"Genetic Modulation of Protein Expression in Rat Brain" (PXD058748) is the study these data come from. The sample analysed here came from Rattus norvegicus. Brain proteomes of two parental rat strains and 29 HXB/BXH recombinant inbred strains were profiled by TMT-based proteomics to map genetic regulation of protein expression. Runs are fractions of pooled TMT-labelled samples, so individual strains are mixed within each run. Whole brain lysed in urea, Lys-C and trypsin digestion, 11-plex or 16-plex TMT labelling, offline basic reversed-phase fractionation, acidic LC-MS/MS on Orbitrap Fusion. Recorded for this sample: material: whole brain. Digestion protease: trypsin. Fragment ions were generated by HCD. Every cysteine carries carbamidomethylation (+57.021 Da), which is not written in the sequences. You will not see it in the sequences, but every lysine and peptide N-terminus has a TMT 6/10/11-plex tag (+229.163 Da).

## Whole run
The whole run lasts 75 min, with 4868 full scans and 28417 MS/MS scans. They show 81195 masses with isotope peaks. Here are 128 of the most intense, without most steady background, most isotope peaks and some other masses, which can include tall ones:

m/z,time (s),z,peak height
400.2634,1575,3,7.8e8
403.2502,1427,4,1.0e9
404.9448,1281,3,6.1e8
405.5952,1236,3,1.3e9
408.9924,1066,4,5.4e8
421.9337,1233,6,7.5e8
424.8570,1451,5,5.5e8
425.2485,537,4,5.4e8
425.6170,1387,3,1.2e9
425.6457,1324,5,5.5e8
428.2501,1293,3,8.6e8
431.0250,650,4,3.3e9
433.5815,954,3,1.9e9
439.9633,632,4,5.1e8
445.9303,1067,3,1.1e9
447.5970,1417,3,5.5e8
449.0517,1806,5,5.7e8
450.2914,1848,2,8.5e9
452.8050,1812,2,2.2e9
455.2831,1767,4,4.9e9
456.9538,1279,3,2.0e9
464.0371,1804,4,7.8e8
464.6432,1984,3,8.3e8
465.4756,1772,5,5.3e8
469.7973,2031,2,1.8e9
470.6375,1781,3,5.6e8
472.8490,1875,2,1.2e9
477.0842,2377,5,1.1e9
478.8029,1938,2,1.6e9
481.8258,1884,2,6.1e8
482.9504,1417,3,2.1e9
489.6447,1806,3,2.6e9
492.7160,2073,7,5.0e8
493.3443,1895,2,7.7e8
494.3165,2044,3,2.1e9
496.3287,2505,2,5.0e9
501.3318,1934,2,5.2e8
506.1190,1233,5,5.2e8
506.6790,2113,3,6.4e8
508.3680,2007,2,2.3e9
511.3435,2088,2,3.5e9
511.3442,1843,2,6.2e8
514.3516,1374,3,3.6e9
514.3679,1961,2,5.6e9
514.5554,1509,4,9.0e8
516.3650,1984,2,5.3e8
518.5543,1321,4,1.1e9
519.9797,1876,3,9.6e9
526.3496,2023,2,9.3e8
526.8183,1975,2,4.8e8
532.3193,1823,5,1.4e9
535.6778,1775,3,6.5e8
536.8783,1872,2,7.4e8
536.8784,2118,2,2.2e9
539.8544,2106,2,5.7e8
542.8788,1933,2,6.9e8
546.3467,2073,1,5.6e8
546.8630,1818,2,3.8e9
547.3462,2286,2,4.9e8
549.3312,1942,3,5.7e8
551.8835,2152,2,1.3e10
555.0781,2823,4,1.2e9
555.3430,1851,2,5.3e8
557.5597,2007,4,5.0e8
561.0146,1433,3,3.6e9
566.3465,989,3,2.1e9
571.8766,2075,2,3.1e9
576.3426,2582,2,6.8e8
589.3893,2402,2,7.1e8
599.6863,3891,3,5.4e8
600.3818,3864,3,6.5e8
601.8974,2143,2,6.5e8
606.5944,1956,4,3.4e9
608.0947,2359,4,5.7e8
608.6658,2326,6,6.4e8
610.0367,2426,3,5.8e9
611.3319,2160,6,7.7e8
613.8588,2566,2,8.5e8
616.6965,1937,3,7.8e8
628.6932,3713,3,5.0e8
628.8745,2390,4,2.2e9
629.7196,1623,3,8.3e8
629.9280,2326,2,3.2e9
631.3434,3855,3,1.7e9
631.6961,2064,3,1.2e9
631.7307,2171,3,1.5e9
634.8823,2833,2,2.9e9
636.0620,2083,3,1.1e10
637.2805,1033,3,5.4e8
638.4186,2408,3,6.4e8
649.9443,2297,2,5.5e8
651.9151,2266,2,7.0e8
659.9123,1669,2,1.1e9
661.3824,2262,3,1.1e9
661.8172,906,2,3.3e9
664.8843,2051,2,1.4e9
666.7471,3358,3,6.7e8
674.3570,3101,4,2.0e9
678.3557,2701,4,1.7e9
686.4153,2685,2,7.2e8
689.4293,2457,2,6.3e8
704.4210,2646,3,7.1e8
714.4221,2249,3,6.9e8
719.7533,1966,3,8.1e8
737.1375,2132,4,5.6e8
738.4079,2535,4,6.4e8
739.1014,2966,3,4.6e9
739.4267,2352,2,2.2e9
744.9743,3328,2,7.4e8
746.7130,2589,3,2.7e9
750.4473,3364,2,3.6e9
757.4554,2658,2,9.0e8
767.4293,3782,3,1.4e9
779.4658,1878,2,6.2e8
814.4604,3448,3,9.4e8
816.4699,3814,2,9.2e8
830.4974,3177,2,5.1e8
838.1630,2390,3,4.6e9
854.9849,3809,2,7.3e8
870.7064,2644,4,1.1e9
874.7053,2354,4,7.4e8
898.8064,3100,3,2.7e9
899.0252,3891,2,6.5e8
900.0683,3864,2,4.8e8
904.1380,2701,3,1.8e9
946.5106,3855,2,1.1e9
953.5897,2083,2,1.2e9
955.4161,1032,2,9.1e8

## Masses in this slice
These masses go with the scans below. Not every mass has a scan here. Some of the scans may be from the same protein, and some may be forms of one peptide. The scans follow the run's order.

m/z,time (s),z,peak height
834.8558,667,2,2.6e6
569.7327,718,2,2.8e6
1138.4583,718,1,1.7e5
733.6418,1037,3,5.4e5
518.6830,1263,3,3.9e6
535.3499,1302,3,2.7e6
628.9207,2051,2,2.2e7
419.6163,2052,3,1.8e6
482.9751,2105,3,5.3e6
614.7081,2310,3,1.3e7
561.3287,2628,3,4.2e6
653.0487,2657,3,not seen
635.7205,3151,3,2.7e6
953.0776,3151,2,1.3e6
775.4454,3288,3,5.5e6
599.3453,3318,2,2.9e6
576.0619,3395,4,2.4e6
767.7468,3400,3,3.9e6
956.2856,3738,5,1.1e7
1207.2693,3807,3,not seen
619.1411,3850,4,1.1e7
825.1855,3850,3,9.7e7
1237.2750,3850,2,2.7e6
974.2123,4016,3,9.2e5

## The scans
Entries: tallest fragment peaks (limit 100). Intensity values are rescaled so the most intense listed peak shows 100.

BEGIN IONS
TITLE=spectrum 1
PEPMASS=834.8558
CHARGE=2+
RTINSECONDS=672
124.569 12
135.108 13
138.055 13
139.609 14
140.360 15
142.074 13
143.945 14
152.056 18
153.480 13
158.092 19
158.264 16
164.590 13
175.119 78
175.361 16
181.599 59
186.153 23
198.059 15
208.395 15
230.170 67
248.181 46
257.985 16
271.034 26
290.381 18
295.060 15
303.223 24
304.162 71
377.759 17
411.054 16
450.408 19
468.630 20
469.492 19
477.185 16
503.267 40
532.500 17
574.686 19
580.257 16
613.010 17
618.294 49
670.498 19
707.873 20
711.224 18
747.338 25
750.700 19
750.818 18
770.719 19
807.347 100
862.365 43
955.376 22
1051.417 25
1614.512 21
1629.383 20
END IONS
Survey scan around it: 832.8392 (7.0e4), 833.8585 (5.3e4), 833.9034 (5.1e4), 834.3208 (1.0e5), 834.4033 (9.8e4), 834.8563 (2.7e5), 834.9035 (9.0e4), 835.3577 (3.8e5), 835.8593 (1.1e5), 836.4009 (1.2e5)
Best candidate: TGDDEDGSTEEER
Certainty: very strong
Protein: Otoferlin (Otof, Q9ERC5)
Peak labels: y1 at 175.119, y2 at 304.162, y7 at 807.347, y9 at 1051.417, b3 at 503.267, b4 at 618.294, b5 at 747.338, b6 at 862.365, y1-NH3 at 158.092, a1 at 303.223, tag ion at 230.170

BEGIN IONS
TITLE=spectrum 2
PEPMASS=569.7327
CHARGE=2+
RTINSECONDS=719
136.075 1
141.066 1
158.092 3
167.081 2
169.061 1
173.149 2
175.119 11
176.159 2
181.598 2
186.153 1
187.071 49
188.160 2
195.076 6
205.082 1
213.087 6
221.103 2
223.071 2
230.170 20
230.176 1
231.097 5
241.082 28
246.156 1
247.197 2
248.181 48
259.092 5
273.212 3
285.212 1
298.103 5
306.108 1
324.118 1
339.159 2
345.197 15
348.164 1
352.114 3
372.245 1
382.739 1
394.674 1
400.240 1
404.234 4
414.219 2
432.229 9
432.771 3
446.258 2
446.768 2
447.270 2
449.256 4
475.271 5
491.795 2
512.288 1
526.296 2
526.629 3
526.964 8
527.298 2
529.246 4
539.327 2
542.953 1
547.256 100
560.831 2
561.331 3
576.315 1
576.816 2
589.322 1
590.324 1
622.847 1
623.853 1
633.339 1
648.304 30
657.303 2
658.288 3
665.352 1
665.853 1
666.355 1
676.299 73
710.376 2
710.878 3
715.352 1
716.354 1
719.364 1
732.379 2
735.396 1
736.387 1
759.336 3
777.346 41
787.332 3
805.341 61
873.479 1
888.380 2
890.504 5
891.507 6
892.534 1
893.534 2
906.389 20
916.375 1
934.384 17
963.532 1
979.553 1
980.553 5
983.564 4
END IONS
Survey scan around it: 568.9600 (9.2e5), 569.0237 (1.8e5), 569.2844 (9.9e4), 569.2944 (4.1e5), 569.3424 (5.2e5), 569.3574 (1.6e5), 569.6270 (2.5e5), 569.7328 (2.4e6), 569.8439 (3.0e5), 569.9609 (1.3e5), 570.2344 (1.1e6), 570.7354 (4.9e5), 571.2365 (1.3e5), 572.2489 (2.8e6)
Best candidate: DSDEEEEG
Certainty: very strong
Protein: Calcium dependent secretion activator 2 (Cadps2, A0A8I6GDI0)
Peak labels: y2 at 205.082, b1 at 345.197, b2 at 432.229, b3 at 547.256, b4 at 676.299, b5 at 805.341, b6 at 934.384, y2-H2O at 187.071, b2-H2O at 414.219, b3-H2O at 529.246, b4-H2O at 658.288, b5-H2O at 787.332, b6-H2O at 916.375, a2 at 404.234, a4 at 648.304, a5 at 777.346, a6 at 906.389, int(EE-CO) at 231.097, int(EE-H2O) at 241.082, int(EE) at 259.092, tag ion at 230.170

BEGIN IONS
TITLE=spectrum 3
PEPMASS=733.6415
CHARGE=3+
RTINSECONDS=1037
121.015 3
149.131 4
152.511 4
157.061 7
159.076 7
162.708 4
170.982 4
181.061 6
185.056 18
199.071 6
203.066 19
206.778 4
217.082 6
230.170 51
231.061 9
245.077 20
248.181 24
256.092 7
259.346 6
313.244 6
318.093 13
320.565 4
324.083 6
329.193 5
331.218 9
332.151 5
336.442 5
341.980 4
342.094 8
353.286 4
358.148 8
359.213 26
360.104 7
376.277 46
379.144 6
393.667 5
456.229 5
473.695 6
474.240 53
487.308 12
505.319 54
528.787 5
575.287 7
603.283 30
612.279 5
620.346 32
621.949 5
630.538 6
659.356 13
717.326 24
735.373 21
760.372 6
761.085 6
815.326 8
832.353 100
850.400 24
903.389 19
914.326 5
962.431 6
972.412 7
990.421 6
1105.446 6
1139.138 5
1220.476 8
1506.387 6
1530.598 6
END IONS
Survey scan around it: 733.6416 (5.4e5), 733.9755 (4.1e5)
Best candidate: EDENDASDDEDDDEK
Certainty: very strong
Protein: PAX3 and PAX7 binding protein 1 (Paxbp1, D4A8C8)
Peak labels: y1 at 376.277, y2 at 505.319, y3 at 620.346, y4 at 735.373, y5 at 850.400, b1 at 359.213, b2 at 474.240, b3 at 603.283, b4 at 717.326, b5 at 832.353, b6 at 903.389, b7 at 990.421, b8 at 1105.446, b9 at 1220.476, y2-H2O at 487.308, b2-H2O at 456.229, b5-NH3 at 815.326, b7-H2O at 972.412, a1 at 331.218, a3 at 575.287, a7 at 962.431, int(AS) at 159.076, int(SD-H2O) at 185.056, int(SD) at 203.066, int(DE-CO) at 217.082, int(DD) at 231.061, int(DE) at 245.077, int(SDD) at 318.093, int(DDE-H2O) at 342.094, int(DDE) at 360.104, tag ion at 230.170

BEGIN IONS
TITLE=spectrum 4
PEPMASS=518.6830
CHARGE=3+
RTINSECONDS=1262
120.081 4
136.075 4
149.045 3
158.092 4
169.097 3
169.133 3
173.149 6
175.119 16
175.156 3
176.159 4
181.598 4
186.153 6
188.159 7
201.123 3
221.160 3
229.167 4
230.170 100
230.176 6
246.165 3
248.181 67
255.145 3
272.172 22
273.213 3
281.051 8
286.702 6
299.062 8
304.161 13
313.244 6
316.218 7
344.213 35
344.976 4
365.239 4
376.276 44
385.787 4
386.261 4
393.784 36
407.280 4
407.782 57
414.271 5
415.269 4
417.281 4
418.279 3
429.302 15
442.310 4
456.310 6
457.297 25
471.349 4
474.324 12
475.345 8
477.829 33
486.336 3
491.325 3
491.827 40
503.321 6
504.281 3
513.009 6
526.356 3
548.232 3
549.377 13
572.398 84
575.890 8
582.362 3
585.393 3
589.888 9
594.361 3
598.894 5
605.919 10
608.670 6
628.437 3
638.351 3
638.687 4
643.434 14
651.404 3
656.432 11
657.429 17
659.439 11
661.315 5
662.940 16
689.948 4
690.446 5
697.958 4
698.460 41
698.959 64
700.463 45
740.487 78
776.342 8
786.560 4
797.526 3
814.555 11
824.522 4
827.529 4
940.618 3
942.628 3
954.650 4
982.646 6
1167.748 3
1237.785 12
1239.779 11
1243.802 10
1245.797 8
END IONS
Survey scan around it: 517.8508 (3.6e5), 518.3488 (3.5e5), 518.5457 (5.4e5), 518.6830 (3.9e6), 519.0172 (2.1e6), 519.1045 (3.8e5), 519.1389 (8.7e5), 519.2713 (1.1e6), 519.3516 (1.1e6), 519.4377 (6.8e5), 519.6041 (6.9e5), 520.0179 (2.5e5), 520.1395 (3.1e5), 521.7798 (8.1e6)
Best candidate: NLKPAPVK
Certainty: very strong
Protein: Alpha-1-macroglobulin (A1m, Q63041)
Peak labels: y1 at 376.276, y2 at 475.345, y3 at 572.398, y3^2 at 286.702, y4 at 643.434, y5 at 740.487, y6^2 at 549.377, y7^2 at 605.919, b1 at 344.213, b2 at 457.297, b3 at 814.555, b3^2 at 407.782, b4^2 at 456.310, b5 at 982.646, b5^2 at 491.827, b7^2 at 589.888, b3-NH3 at 797.526, a1 at 316.218, a2 at 429.302, a3 at 786.560, a5 at 954.650, p-NH3^3 at 513.009, int(KPA) at 526.356, tag ion at 230.170

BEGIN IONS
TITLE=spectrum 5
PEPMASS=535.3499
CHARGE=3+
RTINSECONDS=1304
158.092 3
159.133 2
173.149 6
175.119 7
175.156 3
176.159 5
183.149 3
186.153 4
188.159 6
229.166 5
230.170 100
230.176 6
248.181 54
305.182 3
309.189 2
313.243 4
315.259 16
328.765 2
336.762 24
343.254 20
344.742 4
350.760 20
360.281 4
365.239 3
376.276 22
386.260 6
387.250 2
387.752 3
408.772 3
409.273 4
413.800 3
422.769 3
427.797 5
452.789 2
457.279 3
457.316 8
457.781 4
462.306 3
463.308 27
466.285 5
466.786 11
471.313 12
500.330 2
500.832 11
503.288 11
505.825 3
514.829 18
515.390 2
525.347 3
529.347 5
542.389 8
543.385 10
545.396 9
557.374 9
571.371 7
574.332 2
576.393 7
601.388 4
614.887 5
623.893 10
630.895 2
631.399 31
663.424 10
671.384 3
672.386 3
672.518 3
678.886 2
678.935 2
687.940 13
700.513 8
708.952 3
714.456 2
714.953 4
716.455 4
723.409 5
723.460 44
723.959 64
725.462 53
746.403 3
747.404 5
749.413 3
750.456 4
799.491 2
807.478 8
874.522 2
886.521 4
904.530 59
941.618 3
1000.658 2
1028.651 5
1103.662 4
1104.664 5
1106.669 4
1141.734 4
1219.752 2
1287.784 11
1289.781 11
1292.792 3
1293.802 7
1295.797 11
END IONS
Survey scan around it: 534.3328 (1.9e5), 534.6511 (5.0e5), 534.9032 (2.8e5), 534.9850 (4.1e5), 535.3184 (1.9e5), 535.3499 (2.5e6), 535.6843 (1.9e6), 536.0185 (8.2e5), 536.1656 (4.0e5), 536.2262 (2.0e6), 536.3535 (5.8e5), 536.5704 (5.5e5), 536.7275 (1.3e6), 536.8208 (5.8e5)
Best candidate: IKPGSSISK
Certainty: very strong
Protein: RNA helicase (Mov10, A6K3P8)
Peak labels: y1 at 376.276, y2 at 463.308, y3 at 576.393, y4 at 663.424, y5 at 750.456, y6 at 807.478, y7 at 904.530, y8^2 at 631.399, b1 at 343.254, b2 at 700.513, b2^2 at 350.760, b4^2 at 427.797, b5 at 941.618, b5^2 at 471.313, b6 at 1028.651, b6^2 at 514.829, b7 at 1141.734, b7^2 at 571.371, b8^2 at 614.887, y7-H2O at 886.521, b5-H2O^2 at 462.306, b6-H2O^2 at 505.825, a1 at 315.259, a2 at 672.518, a6 at 1000.658, p-H2O^3 at 529.347, tag ion at 230.170

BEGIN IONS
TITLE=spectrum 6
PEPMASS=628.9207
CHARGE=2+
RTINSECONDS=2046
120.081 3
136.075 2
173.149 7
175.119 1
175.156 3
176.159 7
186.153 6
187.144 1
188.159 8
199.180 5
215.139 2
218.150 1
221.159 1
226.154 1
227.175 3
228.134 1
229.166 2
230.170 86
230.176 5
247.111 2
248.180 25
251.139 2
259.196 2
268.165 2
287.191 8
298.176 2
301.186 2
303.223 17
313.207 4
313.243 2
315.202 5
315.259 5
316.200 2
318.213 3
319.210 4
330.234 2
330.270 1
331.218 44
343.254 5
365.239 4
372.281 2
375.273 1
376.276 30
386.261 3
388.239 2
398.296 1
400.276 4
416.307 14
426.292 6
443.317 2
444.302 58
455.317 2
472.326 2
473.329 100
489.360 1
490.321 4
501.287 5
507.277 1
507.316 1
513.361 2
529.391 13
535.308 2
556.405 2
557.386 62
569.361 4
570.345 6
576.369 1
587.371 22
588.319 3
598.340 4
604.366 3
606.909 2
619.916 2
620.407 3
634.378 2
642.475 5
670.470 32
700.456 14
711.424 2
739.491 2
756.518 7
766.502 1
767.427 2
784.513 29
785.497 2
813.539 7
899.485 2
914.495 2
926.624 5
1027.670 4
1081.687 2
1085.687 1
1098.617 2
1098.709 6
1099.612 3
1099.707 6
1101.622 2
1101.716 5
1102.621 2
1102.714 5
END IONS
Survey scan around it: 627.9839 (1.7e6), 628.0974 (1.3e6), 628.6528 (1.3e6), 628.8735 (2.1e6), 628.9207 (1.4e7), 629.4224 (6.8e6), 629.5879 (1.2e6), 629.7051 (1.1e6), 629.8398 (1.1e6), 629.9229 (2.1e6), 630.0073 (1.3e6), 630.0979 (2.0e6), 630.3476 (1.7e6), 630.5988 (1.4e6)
Best candidate: TLLLNPK
Certainty: strong
Protein: GPRIN family member 3 (Gprin3, A0ABK0LZG4)
Peak labels: y1 at 376.276, y2 at 473.329, y3 at 587.371, y4 at 700.456, y5 at 813.539, y6 at 926.624, b1 at 331.218, b2 at 444.302, b3 at 557.386, b4 at 670.470, b5 at 784.513, y2-H2O at 455.317, y3-H2O at 569.361, y3-NH3 at 570.345, b2-H2O at 426.292, b5-H2O at 766.502, a1 at 303.223, a2 at 416.307, a3 at 529.391, a4 at 642.475, a5 at 756.518, p-H2O^2 at 619.916, p-NH3^2 at 620.407, int(LL-CO) at 199.180, int(LL) at 227.175, int(LN) at 228.134, tag ion at 230.170

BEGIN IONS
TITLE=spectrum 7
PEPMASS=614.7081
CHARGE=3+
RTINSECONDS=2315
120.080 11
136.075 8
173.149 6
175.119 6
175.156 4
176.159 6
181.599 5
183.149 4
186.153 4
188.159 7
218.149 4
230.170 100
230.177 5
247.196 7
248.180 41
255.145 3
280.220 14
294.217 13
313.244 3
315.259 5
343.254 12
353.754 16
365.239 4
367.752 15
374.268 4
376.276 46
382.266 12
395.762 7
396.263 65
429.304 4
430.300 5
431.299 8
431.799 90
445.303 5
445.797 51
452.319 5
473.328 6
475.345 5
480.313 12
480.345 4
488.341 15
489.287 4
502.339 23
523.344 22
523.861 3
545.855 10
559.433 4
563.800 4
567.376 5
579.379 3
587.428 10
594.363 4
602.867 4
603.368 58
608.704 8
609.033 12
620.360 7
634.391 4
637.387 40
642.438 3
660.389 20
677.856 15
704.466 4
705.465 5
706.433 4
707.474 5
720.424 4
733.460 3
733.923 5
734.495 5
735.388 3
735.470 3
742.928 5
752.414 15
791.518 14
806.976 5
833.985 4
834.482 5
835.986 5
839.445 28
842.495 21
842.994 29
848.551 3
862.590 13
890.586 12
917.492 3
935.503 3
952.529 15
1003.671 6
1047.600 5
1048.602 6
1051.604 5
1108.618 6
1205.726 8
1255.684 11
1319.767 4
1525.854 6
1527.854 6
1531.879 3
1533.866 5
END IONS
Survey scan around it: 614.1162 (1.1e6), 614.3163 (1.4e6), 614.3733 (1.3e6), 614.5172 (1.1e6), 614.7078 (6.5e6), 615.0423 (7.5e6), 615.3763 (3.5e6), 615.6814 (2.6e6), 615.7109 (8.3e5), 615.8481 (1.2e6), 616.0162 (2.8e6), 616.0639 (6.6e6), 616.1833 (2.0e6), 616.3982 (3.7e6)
Best candidate: KFGVLSDNFK
Certainty: very strong
Protein: Amidophosphoribosyltransferase (Ppat, P35433)
Peak labels: y1 at 376.276, y2 at 523.344, y3 at 637.387, y4 at 752.414, y5 at 839.445, y6 at 952.529, y7 at 1051.604, y8 at 1108.618, y9 at 1255.684, b1 at 587.428, b1^2 at 294.217, b2 at 734.495, b2^2 at 367.752, b3 at 791.518, b3^2 at 396.263, b4 at 890.586, b4^2 at 445.797, b5 at 1003.671, b5^2 at 502.339, b6^2 at 545.855, b7 at 1205.726, b7^2 at 603.368, b8 at 1319.767, b8^2 at 660.389, b9^2 at 733.923, y3-NH3 at 620.360, y4-NH3 at 735.388, y6-NH3 at 935.503, b7-H2O^2 at 594.363, a1 at 559.433, a4 at 862.590, p-H2O^3 at 608.704, p-NH3^3 at 609.033, immonium F at 120.080, tag ion at 230.170

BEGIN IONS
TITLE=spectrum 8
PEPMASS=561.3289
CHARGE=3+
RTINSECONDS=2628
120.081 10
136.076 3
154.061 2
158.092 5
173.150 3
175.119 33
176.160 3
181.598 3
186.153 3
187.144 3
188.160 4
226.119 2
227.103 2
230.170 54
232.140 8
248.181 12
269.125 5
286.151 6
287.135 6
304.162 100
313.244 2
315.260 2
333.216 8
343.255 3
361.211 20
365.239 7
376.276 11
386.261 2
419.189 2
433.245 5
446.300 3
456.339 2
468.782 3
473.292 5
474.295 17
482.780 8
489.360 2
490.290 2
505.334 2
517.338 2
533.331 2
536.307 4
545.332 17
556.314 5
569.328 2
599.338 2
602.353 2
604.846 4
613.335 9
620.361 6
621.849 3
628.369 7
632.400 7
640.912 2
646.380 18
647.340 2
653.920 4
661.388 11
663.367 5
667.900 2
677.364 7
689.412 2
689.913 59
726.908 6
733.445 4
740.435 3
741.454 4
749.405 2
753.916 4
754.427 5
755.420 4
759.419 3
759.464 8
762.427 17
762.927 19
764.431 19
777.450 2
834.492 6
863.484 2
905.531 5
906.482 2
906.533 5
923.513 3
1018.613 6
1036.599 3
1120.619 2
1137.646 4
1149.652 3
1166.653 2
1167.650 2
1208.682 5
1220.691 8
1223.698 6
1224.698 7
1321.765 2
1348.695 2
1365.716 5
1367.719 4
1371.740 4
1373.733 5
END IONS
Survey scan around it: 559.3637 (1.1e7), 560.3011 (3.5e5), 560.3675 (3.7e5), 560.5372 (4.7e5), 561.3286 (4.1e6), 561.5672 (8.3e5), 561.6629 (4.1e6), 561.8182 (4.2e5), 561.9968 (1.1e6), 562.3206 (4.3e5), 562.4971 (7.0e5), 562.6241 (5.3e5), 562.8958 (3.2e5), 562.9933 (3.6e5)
Best candidate: MLATLFKDER
Certainty: very strong
Protein: COP9 signalosome complex subunit 4 (Cops4, Q68FS2)
Peak labels: y1 at 175.119, y2 at 304.162, y3 at 419.189, y5 at 923.513, y6 at 1036.599, y7 at 1137.646, y7^2 at 569.328, y8 at 1208.682, y8^2 at 604.846, y9 at 1321.765, y9^2 at 661.388, b1 at 361.211, b2 at 474.295, b3 at 545.332, b4 at 646.380, b5 at 759.464, b6 at 906.533, b7^2 at 632.400, b8^2 at 689.913, b9^2 at 754.427, y1-NH3 at 158.092, y2-H2O at 286.151, y2-NH3 at 287.135, y4-NH3 at 759.419, y5-NH3 at 906.482, y7-NH3 at 1120.619, b4-H2O at 628.369, b5-H2O at 741.454, a1 at 333.216, a2 at 446.300, a3 at 517.338, int(ATLF) at 433.245, int(KD) at 473.292, int(FK) at 505.334, int(FKD) at 620.361, int(LFKD) at 733.445, int(FKDE) at 749.405, immonium F at 120.081, tag ion at 230.170

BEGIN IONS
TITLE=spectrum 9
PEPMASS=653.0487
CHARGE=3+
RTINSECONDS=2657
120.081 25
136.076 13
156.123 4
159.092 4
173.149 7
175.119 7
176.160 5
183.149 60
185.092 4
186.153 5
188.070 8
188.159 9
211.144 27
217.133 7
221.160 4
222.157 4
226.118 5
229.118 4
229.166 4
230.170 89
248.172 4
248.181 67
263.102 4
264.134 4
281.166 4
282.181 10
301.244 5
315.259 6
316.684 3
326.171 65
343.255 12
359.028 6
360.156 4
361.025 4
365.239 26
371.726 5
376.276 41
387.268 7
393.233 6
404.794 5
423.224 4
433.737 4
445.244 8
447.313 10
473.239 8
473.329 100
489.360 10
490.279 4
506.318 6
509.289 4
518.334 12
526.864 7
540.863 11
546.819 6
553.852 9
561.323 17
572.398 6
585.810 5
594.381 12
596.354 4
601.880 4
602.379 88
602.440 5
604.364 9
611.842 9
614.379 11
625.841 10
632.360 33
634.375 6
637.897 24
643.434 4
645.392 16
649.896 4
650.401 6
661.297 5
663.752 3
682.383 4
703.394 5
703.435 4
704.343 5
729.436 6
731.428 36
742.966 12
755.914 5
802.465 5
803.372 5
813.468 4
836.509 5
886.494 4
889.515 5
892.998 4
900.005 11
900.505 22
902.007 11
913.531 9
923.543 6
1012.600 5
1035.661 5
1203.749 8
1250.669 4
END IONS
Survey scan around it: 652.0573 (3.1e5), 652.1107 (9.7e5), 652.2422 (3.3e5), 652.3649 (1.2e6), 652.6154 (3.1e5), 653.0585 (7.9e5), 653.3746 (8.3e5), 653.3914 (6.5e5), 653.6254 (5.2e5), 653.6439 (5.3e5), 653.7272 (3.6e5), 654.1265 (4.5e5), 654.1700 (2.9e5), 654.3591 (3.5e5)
Best candidate: LYRPFQSELFAK
Certainty: very strong
Protein: Mitogen-activated protein kinase 12 (Mapk12, Q63538)
Peak labels: y1 at 376.276, y2 at 447.313, y3 at 594.381, y5 at 836.509, y6 at 923.543, b1 at 343.255, b2 at 506.318, b7^2 at 561.323, b8 at 1250.669, b8^2 at 625.841, b9^2 at 682.383, b10^2 at 755.914, b3-NH3 at 645.392, b4-NH3^2 at 371.726, b5-NH3 at 889.515, b6-NH3^2 at 509.289, a1 at 315.259, immonium F at 120.081, immonium Y at 136.076, tag ion at 230.170

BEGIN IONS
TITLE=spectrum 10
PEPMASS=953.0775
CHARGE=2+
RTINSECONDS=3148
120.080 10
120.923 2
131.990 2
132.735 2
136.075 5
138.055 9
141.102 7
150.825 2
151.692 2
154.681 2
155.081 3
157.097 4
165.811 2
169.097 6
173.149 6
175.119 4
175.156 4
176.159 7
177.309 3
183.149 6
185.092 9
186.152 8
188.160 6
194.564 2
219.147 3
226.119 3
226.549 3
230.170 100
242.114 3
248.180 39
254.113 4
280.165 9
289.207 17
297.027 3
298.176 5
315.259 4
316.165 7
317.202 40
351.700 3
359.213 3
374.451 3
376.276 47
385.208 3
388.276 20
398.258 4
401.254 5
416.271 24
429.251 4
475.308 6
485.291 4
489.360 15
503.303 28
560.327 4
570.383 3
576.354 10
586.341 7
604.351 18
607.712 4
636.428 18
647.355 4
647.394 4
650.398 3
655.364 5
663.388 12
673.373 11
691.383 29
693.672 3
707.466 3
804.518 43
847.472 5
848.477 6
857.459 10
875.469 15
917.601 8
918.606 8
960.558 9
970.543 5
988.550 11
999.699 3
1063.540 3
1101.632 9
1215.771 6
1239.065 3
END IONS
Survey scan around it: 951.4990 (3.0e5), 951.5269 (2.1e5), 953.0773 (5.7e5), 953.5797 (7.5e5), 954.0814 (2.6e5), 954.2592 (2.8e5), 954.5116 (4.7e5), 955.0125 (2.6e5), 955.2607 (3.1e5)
Best candidate: SVSTSPSILPAFLK
Certainty: very strong
Protein: GPRIN family member 3 (Gprin3, A0ABK0LZG4)
Peak labels: y1 at 376.276, y2 at 489.360, y3 at 636.428, y4 at 707.466, y5 at 804.518, y6 at 917.601, b1 at 317.202, b2 at 416.271, b3 at 503.303, b4 at 604.351, b5 at 691.383, b7 at 875.469, b8 at 988.550, b9 at 1101.632, b2-H2O at 398.258, b3-H2O at 485.291, b4-H2O at 586.341, b5-H2O at 673.373, b7-H2O at 857.459, b8-H2O at 970.543, a1 at 289.207, a2 at 388.276, a3 at 475.308, a4 at 576.354, a5 at 663.388, a7 at 847.472, a8 at 960.558, int(PA-CO) at 141.102, int(SP-CO) at 157.097, int(PA) at 169.097, int(SP) at 185.092, int(PSI-H2O) at 280.165, int(PSI) at 298.176, int(PAF) at 316.165, int(SPSI) at 385.208, int(LPAF) at 429.251, immonium F at 120.080, tag ion at 230.170, y6 13C at 918.606

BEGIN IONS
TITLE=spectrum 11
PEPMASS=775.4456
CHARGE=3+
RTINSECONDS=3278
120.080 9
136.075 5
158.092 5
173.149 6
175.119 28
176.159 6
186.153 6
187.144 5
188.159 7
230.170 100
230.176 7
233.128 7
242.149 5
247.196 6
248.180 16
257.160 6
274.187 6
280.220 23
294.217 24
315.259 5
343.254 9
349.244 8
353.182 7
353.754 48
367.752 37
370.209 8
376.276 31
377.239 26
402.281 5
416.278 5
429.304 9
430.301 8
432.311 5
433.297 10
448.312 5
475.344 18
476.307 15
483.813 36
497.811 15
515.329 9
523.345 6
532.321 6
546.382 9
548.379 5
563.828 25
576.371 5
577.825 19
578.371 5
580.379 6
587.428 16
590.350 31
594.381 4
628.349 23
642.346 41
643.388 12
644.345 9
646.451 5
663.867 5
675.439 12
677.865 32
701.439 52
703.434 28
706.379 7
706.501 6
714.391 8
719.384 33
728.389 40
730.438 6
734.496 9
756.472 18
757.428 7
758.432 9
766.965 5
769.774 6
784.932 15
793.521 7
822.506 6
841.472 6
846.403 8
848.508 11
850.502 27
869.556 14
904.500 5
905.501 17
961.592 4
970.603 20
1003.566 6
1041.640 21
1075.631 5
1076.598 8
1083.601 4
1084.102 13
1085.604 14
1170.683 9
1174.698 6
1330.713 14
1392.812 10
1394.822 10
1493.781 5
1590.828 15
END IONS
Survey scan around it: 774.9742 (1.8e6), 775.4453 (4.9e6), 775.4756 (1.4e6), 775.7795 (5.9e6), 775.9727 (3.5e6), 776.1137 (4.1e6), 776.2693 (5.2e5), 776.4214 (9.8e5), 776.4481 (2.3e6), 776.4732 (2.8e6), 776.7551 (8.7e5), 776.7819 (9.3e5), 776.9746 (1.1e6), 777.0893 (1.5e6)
Best candidate: KFPYCEATLLQQLVR
Certainty: very strong
Protein: Ankyrin repeat and MYND domain containing 2 (Ankmy2, A0ABK0LW01)
Peak labels: y1 at 175.119, y2 at 274.187, y4 at 515.329, y5 at 643.388, y6 at 756.472, y7 at 869.556, y8 at 970.603, y9 at 1041.640, y10 at 1170.683, y11 at 1330.713, y12 at 1493.781, y13 at 1590.828, b1 at 587.428, b1^2 at 294.217, b2 at 734.496, b2^2 at 367.752, b3^2 at 416.278, b4^2 at 497.811, b5^2 at 577.825, b6^2 at 642.346, b7^2 at 677.865, b8^2 at 728.389, b9^2 at 784.932, b10^2 at 841.472, b11^2 at 905.501, y1-NH3 at 158.092, y2-NH3 at 257.160, b8-H2O^2 at 719.384, a2 at 706.501, p-NH3^3 at 769.774, int(LQQ) at 370.209, immonium F at 120.080, immonium Y at 136.075, tag ion at 230.170
Probably mixed in: FVNLFPEVK (2+, m/z 775.97): y1 at 376.276, y2 at 475.344, b2 at 476.307, b3 at 590.350, y4 at 701.439, b4 at 703.434, y5 at 848.508, b5 at 850.502, y6 at 961.592, y7 at 1075.631, b7 at 1076.598, y8 at 1174.698

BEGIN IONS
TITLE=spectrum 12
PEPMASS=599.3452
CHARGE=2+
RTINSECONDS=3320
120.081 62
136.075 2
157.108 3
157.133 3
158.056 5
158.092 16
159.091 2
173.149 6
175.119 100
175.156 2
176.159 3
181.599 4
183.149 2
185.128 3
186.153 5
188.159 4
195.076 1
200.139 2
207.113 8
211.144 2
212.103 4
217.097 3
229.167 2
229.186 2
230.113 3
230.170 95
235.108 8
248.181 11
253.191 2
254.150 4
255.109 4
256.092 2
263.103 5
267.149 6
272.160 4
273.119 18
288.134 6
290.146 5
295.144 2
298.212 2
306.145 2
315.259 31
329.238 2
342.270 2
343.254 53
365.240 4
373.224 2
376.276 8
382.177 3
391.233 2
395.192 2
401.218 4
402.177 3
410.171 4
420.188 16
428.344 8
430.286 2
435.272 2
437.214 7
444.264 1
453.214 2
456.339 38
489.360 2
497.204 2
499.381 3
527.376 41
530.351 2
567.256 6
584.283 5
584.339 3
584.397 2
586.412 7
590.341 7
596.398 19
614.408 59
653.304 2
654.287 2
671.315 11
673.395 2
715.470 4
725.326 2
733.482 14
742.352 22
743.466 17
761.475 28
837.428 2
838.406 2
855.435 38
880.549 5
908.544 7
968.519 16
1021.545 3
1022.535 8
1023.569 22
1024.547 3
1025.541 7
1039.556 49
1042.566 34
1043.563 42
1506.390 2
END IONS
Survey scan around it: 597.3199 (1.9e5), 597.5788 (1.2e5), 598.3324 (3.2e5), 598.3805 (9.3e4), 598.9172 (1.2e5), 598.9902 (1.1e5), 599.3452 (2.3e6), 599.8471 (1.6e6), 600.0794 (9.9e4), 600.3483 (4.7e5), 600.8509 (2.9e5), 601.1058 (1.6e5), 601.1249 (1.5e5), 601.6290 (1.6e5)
Best candidate: LLASFFDR
Certainty: very strong
Protein: Nucleus accumbens-associated protein 1 (Nacc1, O35260)
Peak labels: y1 at 175.119, y2 at 290.146, y3 at 437.214, y4 at 584.283, y5 at 671.315, y6 at 742.352, y7 at 855.435, b1 at 343.254, b2 at 456.339, b3 at 527.376, b4 at 614.408, b5 at 761.475, b6 at 908.544, b7 at 1023.569, y1-H2O at 157.108, y1-NH3 at 158.092, y2-NH3 at 273.119, y3-NH3 at 420.188, y4-NH3 at 567.256, y5-H2O at 653.304, y5-NH3 at 654.287, y6-NH3 at 725.326, y7-H2O at 837.428, y7-NH3 at 838.406, b4-H2O at 596.398, b5-H2O at 743.466, a1 at 315.259, a2 at 428.344, a3 at 499.381, a4 at 586.412, a5 at 733.482, a6 at 880.549, p-H2O^2 at 590.341, int(LA-CO) at 157.133, int(LA) at 185.128, int(SF-CO) at 207.113, int(SF-H2O) at 217.097, int(SF) at 235.108, int(LAS-H2O) at 254.150, int(FD) at 263.103, int(FF-CO) at 267.149, int(LAS) at 272.160, int(ASF-H2O) at 288.134, int(FF) at 295.144, int(ASF) at 306.145, int(SFF) at 382.177, int(FFD) at 410.171, int(ASFF) at 453.214, int(SFFD) at 497.204, immonium F at 120.081, tag ion at 230.170

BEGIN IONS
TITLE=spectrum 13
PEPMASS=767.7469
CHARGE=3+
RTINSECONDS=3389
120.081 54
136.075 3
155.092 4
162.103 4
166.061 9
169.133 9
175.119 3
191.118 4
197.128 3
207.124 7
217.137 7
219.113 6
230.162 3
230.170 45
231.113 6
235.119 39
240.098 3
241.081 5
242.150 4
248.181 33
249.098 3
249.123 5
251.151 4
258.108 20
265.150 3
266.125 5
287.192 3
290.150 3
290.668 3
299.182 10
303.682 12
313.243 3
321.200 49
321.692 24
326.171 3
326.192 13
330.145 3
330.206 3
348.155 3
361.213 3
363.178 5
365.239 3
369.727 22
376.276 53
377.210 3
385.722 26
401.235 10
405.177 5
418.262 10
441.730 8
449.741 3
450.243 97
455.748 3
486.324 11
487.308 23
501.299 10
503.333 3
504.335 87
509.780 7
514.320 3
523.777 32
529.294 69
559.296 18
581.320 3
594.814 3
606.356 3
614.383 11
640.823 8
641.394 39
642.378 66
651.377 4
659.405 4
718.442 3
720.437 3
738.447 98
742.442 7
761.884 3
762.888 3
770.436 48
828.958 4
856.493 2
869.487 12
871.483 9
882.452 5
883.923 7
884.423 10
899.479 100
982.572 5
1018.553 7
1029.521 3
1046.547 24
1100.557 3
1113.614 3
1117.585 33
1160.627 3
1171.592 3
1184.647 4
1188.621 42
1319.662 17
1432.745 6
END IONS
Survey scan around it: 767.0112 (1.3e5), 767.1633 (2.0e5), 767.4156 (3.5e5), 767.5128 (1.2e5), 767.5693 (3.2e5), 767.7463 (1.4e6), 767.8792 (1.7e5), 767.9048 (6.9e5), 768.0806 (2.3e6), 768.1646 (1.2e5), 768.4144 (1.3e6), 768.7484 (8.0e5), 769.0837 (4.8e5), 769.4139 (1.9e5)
Best candidate: GNQLQEFAAMLMPHQK
Certainty: very strong
Protein: COP9 signalosome complex subunit 4 (Cops4, Q68FS2)
Peak labels: y1 at 376.276, y2 at 504.335, y3 at 641.394, y3^2 at 321.200, y4 at 738.447, y4^2 at 369.727, y5 at 869.487, y6 at 982.572, y7 at 1113.614, y8 at 1184.647, b1 at 287.192, b2 at 401.235, b3 at 529.294, b4 at 642.378, b5 at 770.436, b6 at 899.479, b7 at 1046.547, b8 at 1117.585, b9 at 1188.621, b10 at 1319.662, b11 at 1432.745, y2-H2O at 486.324, y2-NH3 at 487.308, y4-H2O at 720.437, y4-NH3^2 at 361.213, b6-NH3 at 882.452, b7-NH3 at 1029.521, b8-NH3 at 1100.557, b9-NH3 at 1171.592, a3 at 501.299, a4 at 614.383, a5 at 742.442, a6 at 871.483, a7 at 1018.553, a9 at 1160.627, int(FA-CO) at 191.118, int(PH-CO) at 207.124, int(FA) at 219.113, int(PH) at 235.119, int(QE-H2O) at 240.098, int(QL) at 242.150, int(QE) at 258.108, int(HQ) at 266.125, int(FAA) at 290.150, int(EFA-H2O) at 330.145, int(EFA) at 348.155, int(PHQ) at 363.178, int(QEF) at 405.177, immonium F at 120.081, tag ion at 230.170

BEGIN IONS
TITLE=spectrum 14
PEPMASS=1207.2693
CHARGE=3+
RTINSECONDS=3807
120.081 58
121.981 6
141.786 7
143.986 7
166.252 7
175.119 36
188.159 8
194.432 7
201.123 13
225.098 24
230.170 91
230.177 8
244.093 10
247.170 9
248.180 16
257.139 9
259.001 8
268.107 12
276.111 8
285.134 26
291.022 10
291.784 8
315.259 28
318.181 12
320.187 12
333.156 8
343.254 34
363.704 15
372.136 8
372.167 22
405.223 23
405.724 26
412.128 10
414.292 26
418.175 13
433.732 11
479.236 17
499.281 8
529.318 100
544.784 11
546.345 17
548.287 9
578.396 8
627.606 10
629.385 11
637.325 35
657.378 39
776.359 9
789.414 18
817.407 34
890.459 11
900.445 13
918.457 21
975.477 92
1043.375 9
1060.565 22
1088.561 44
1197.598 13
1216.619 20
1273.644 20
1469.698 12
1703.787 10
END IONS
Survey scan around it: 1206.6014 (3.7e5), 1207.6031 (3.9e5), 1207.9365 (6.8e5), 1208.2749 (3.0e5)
Best candidate: LADQCTGLQGFLVFHSFGGGTGSGFTSLLMER
Certainty: strong
Protein: Tubulin alpha-1A chain (Tuba1a, P68370) (or a close relative)
Peak labels: y1 at 175.119, y4 at 548.287, y11 at 1197.598, y15 at 1469.698, b1 at 343.254, b2 at 414.292, b3 at 529.318, b4 at 657.378, b5 at 817.407, b6 at 918.457, b7 at 975.477, b8 at 1088.561, b9 at 1216.619, b10 at 1273.644, y3-NH3 at 418.175, b6-H2O at 900.445, a1 at 315.259, a4 at 629.385, a5 at 789.414, a6 at 890.459, a8 at 1060.565, int(SL) at 201.123, int(HS) at 225.098, int(DQ) at 244.093, int(FH-CO) at 257.139, int(FH) at 285.134, int(GFL) at 318.181, int(QGF) at 333.156, int(FHS) at 372.167, immonium F at 120.081, tag ion at 230.170

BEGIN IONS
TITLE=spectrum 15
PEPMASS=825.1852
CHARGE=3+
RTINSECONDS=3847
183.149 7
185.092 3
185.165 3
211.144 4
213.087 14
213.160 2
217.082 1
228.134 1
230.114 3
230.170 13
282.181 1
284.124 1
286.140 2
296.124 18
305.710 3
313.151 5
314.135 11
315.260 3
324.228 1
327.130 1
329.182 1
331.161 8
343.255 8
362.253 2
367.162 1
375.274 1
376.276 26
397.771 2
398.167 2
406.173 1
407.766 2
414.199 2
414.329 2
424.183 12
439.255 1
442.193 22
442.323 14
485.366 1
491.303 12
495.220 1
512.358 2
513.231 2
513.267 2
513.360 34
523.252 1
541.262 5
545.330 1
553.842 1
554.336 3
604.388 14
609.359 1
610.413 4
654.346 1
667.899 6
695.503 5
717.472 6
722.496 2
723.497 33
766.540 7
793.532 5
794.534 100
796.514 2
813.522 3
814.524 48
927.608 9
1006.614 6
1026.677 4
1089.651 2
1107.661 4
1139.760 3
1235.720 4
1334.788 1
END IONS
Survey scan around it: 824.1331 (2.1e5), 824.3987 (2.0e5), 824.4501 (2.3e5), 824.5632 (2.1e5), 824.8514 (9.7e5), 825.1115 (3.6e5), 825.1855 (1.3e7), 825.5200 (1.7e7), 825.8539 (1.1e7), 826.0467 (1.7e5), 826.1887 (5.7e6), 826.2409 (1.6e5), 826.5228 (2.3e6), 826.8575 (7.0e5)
Best candidate: LVAPLAPDTQVLVIPLLDK
Certainty: very strong
Protein: cGMP-dependent 3',5'-cyclic phosphodiesterase (Pde2a, Q01062)
Peak labels: y1 at 376.276, y2 at 491.303, y3 at 604.388, y4 at 717.472, y5 at 814.524, y5^2 at 407.766, y6 at 927.608, y7 at 1026.677, y8 at 1139.760, b1 at 343.255, b2 at 442.323, b3 at 513.360, b4 at 610.413, b5 at 723.497, b6 at 794.534, b8 at 1006.614, b9 at 1107.661, b10 at 1235.720, b11 at 1334.788, y5-H2O at 796.514, b9-H2O at 1089.651, a1 at 315.260, a2 at 414.329, a3 at 485.366, a5 at 695.503, a6 at 766.540, int(PL-CO) at 183.149, int(PD-CO) at 185.092, int(VL-CO) at 185.165, int(PL) at 211.144, int(PD) at 213.087, int(VL) at 213.160, int(DT) at 217.082, int(QV) at 228.134, int(TQ) at 230.114, int(APL) at 282.181, int(APD) at 284.124, int(PDT-H2O) at 296.124, int(PDT) at 314.135, int(IPL) at 324.228, int(TQV) at 329.182, int(PLLD) at 439.255, int(PDTQ) at 442.193, int(PDTQV) at 541.262, int(PDTQVL) at 654.346, tag ion at 230.170

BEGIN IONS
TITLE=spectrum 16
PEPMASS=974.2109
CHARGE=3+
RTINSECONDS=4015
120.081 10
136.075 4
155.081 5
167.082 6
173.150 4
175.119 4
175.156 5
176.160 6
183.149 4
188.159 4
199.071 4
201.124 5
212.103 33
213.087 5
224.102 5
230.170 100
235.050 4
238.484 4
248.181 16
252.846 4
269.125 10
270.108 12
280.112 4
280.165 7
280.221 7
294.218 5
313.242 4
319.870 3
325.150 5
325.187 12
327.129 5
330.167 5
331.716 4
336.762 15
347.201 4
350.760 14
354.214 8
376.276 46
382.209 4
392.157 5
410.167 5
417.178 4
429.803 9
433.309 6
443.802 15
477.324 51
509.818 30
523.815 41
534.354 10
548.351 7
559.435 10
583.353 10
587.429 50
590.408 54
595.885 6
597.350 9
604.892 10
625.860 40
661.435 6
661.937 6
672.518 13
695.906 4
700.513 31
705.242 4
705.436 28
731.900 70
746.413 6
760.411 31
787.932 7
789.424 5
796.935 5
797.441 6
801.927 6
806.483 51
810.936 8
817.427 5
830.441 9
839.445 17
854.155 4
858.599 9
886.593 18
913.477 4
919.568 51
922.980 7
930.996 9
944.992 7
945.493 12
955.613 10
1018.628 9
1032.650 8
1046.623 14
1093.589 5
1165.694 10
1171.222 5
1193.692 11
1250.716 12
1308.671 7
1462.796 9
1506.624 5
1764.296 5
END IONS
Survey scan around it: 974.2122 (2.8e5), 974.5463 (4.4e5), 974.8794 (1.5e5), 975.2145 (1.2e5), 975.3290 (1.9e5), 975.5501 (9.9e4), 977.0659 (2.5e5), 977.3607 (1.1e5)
Best candidate: KIWCFGPDGTGPNILTDITK
Certainty: very strong
Protein: Elongation factor 2 (Eef2, P05197)
Peak labels: y1 at 376.276, y2 at 477.324, y3 at 590.408, y4 at 705.436, y5 at 806.483, y6 at 919.568, y7 at 1032.650, b1 at 587.429, b1^2 at 294.218, b2 at 700.513, b2^2 at 350.760, b3 at 886.593, b3^2 at 443.802, b4 at 1046.623, b4^2 at 523.815, b5 at 1193.692, b5^2 at 597.350, b6 at 1250.716, b6^2 at 625.860, b8 at 1462.796, b8^2 at 731.900, b9^2 at 760.411, b10^2 at 810.936, b11^2 at 839.445, b13^2 at 944.992, b10-H2O^2 at 801.927, b11-H2O^2 at 830.441, a1 at 559.435, a2 at 672.518, a3 at 858.599, a4 at 1018.628, a5 at 1165.694, int(GP) at 155.081, int(PN) at 212.103, int(PD) at 213.087, int(GPN) at 269.125, int(GPD) at 270.108, int(PNI) at 325.187, int(GPDG) at 327.129, int(LTD) at 330.167, int(GPNI) at 382.209, int(FGPD) at 417.178, immonium F at 120.081, tag ion at 230.170, b13^2 13C at 945.493

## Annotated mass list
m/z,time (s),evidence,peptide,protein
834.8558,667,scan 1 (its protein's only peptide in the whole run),TGDDEDGSTEEER,Otof (rests on one peptide)
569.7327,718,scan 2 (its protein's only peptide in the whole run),DSDEEEEG,Cadps2 (rests on one peptide)
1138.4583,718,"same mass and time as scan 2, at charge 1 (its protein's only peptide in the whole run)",DSDEEEEG,Cadps2 (rests on one peptide)
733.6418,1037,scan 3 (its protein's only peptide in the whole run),EDENDASDDEDDDEK,Paxbp1 (rests on one peptide)
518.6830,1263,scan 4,NLKPAPVK,A1m
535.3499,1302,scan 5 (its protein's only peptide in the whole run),IKPGSSISK,Mov10 (rests on one peptide)
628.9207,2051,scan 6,TLLLNPK,Gprin3
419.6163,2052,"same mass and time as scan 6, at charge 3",TLLLNPK,Gprin3
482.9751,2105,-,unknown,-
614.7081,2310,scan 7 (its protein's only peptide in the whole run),KFGVLSDNFK,Ppat (rests on one peptide)
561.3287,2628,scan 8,MLATLFKDER,Cops4
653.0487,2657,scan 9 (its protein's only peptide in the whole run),LYRPFQSELFAK,Mapk12 (rests on one peptide)
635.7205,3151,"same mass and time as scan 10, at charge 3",SVSTSPSILPAFLK,Gprin3
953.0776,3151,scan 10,SVSTSPSILPAFLK,Gprin3
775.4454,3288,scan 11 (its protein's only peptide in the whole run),KFPYCEATLLQQLVR,Ankmy2 (rests on one peptide)
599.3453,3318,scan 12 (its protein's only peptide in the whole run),LLASFFDR,Nacc1 (rests on one peptide)
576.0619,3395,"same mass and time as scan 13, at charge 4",GNQLQEFAAMLMPHQK,Cops4
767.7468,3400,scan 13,GNQLQEFAAMLMPHQK,Cops4
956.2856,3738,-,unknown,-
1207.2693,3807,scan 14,LADQCTGLQGFLVFHSFGGGTGSGFTSLLMER,Tuba1a (or a close relative)
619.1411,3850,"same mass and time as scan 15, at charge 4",LVAPLAPDTQVLVIPLLDK,Pde2a
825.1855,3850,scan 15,LVAPLAPDTQVLVIPLLDK,Pde2a
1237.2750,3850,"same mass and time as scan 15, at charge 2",LVAPLAPDTQVLVIPLLDK,Pde2a
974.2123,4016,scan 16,KIWCFGPDGTGPNILTDITK,Eef2

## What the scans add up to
- Scans 6 and 10: 2 peptides of GPRIN family member 3 (Gprin3, A0ABK0LZG4). These scans cover residues 377-390 and 604-610 of its 812 residues.
- Scans 8 and 13: 2 peptides of COP9 signalosome complex subunit 4 (Cops4, Q68FS2). These scans cover residues 245-254 and 275-290 of its 406 residues.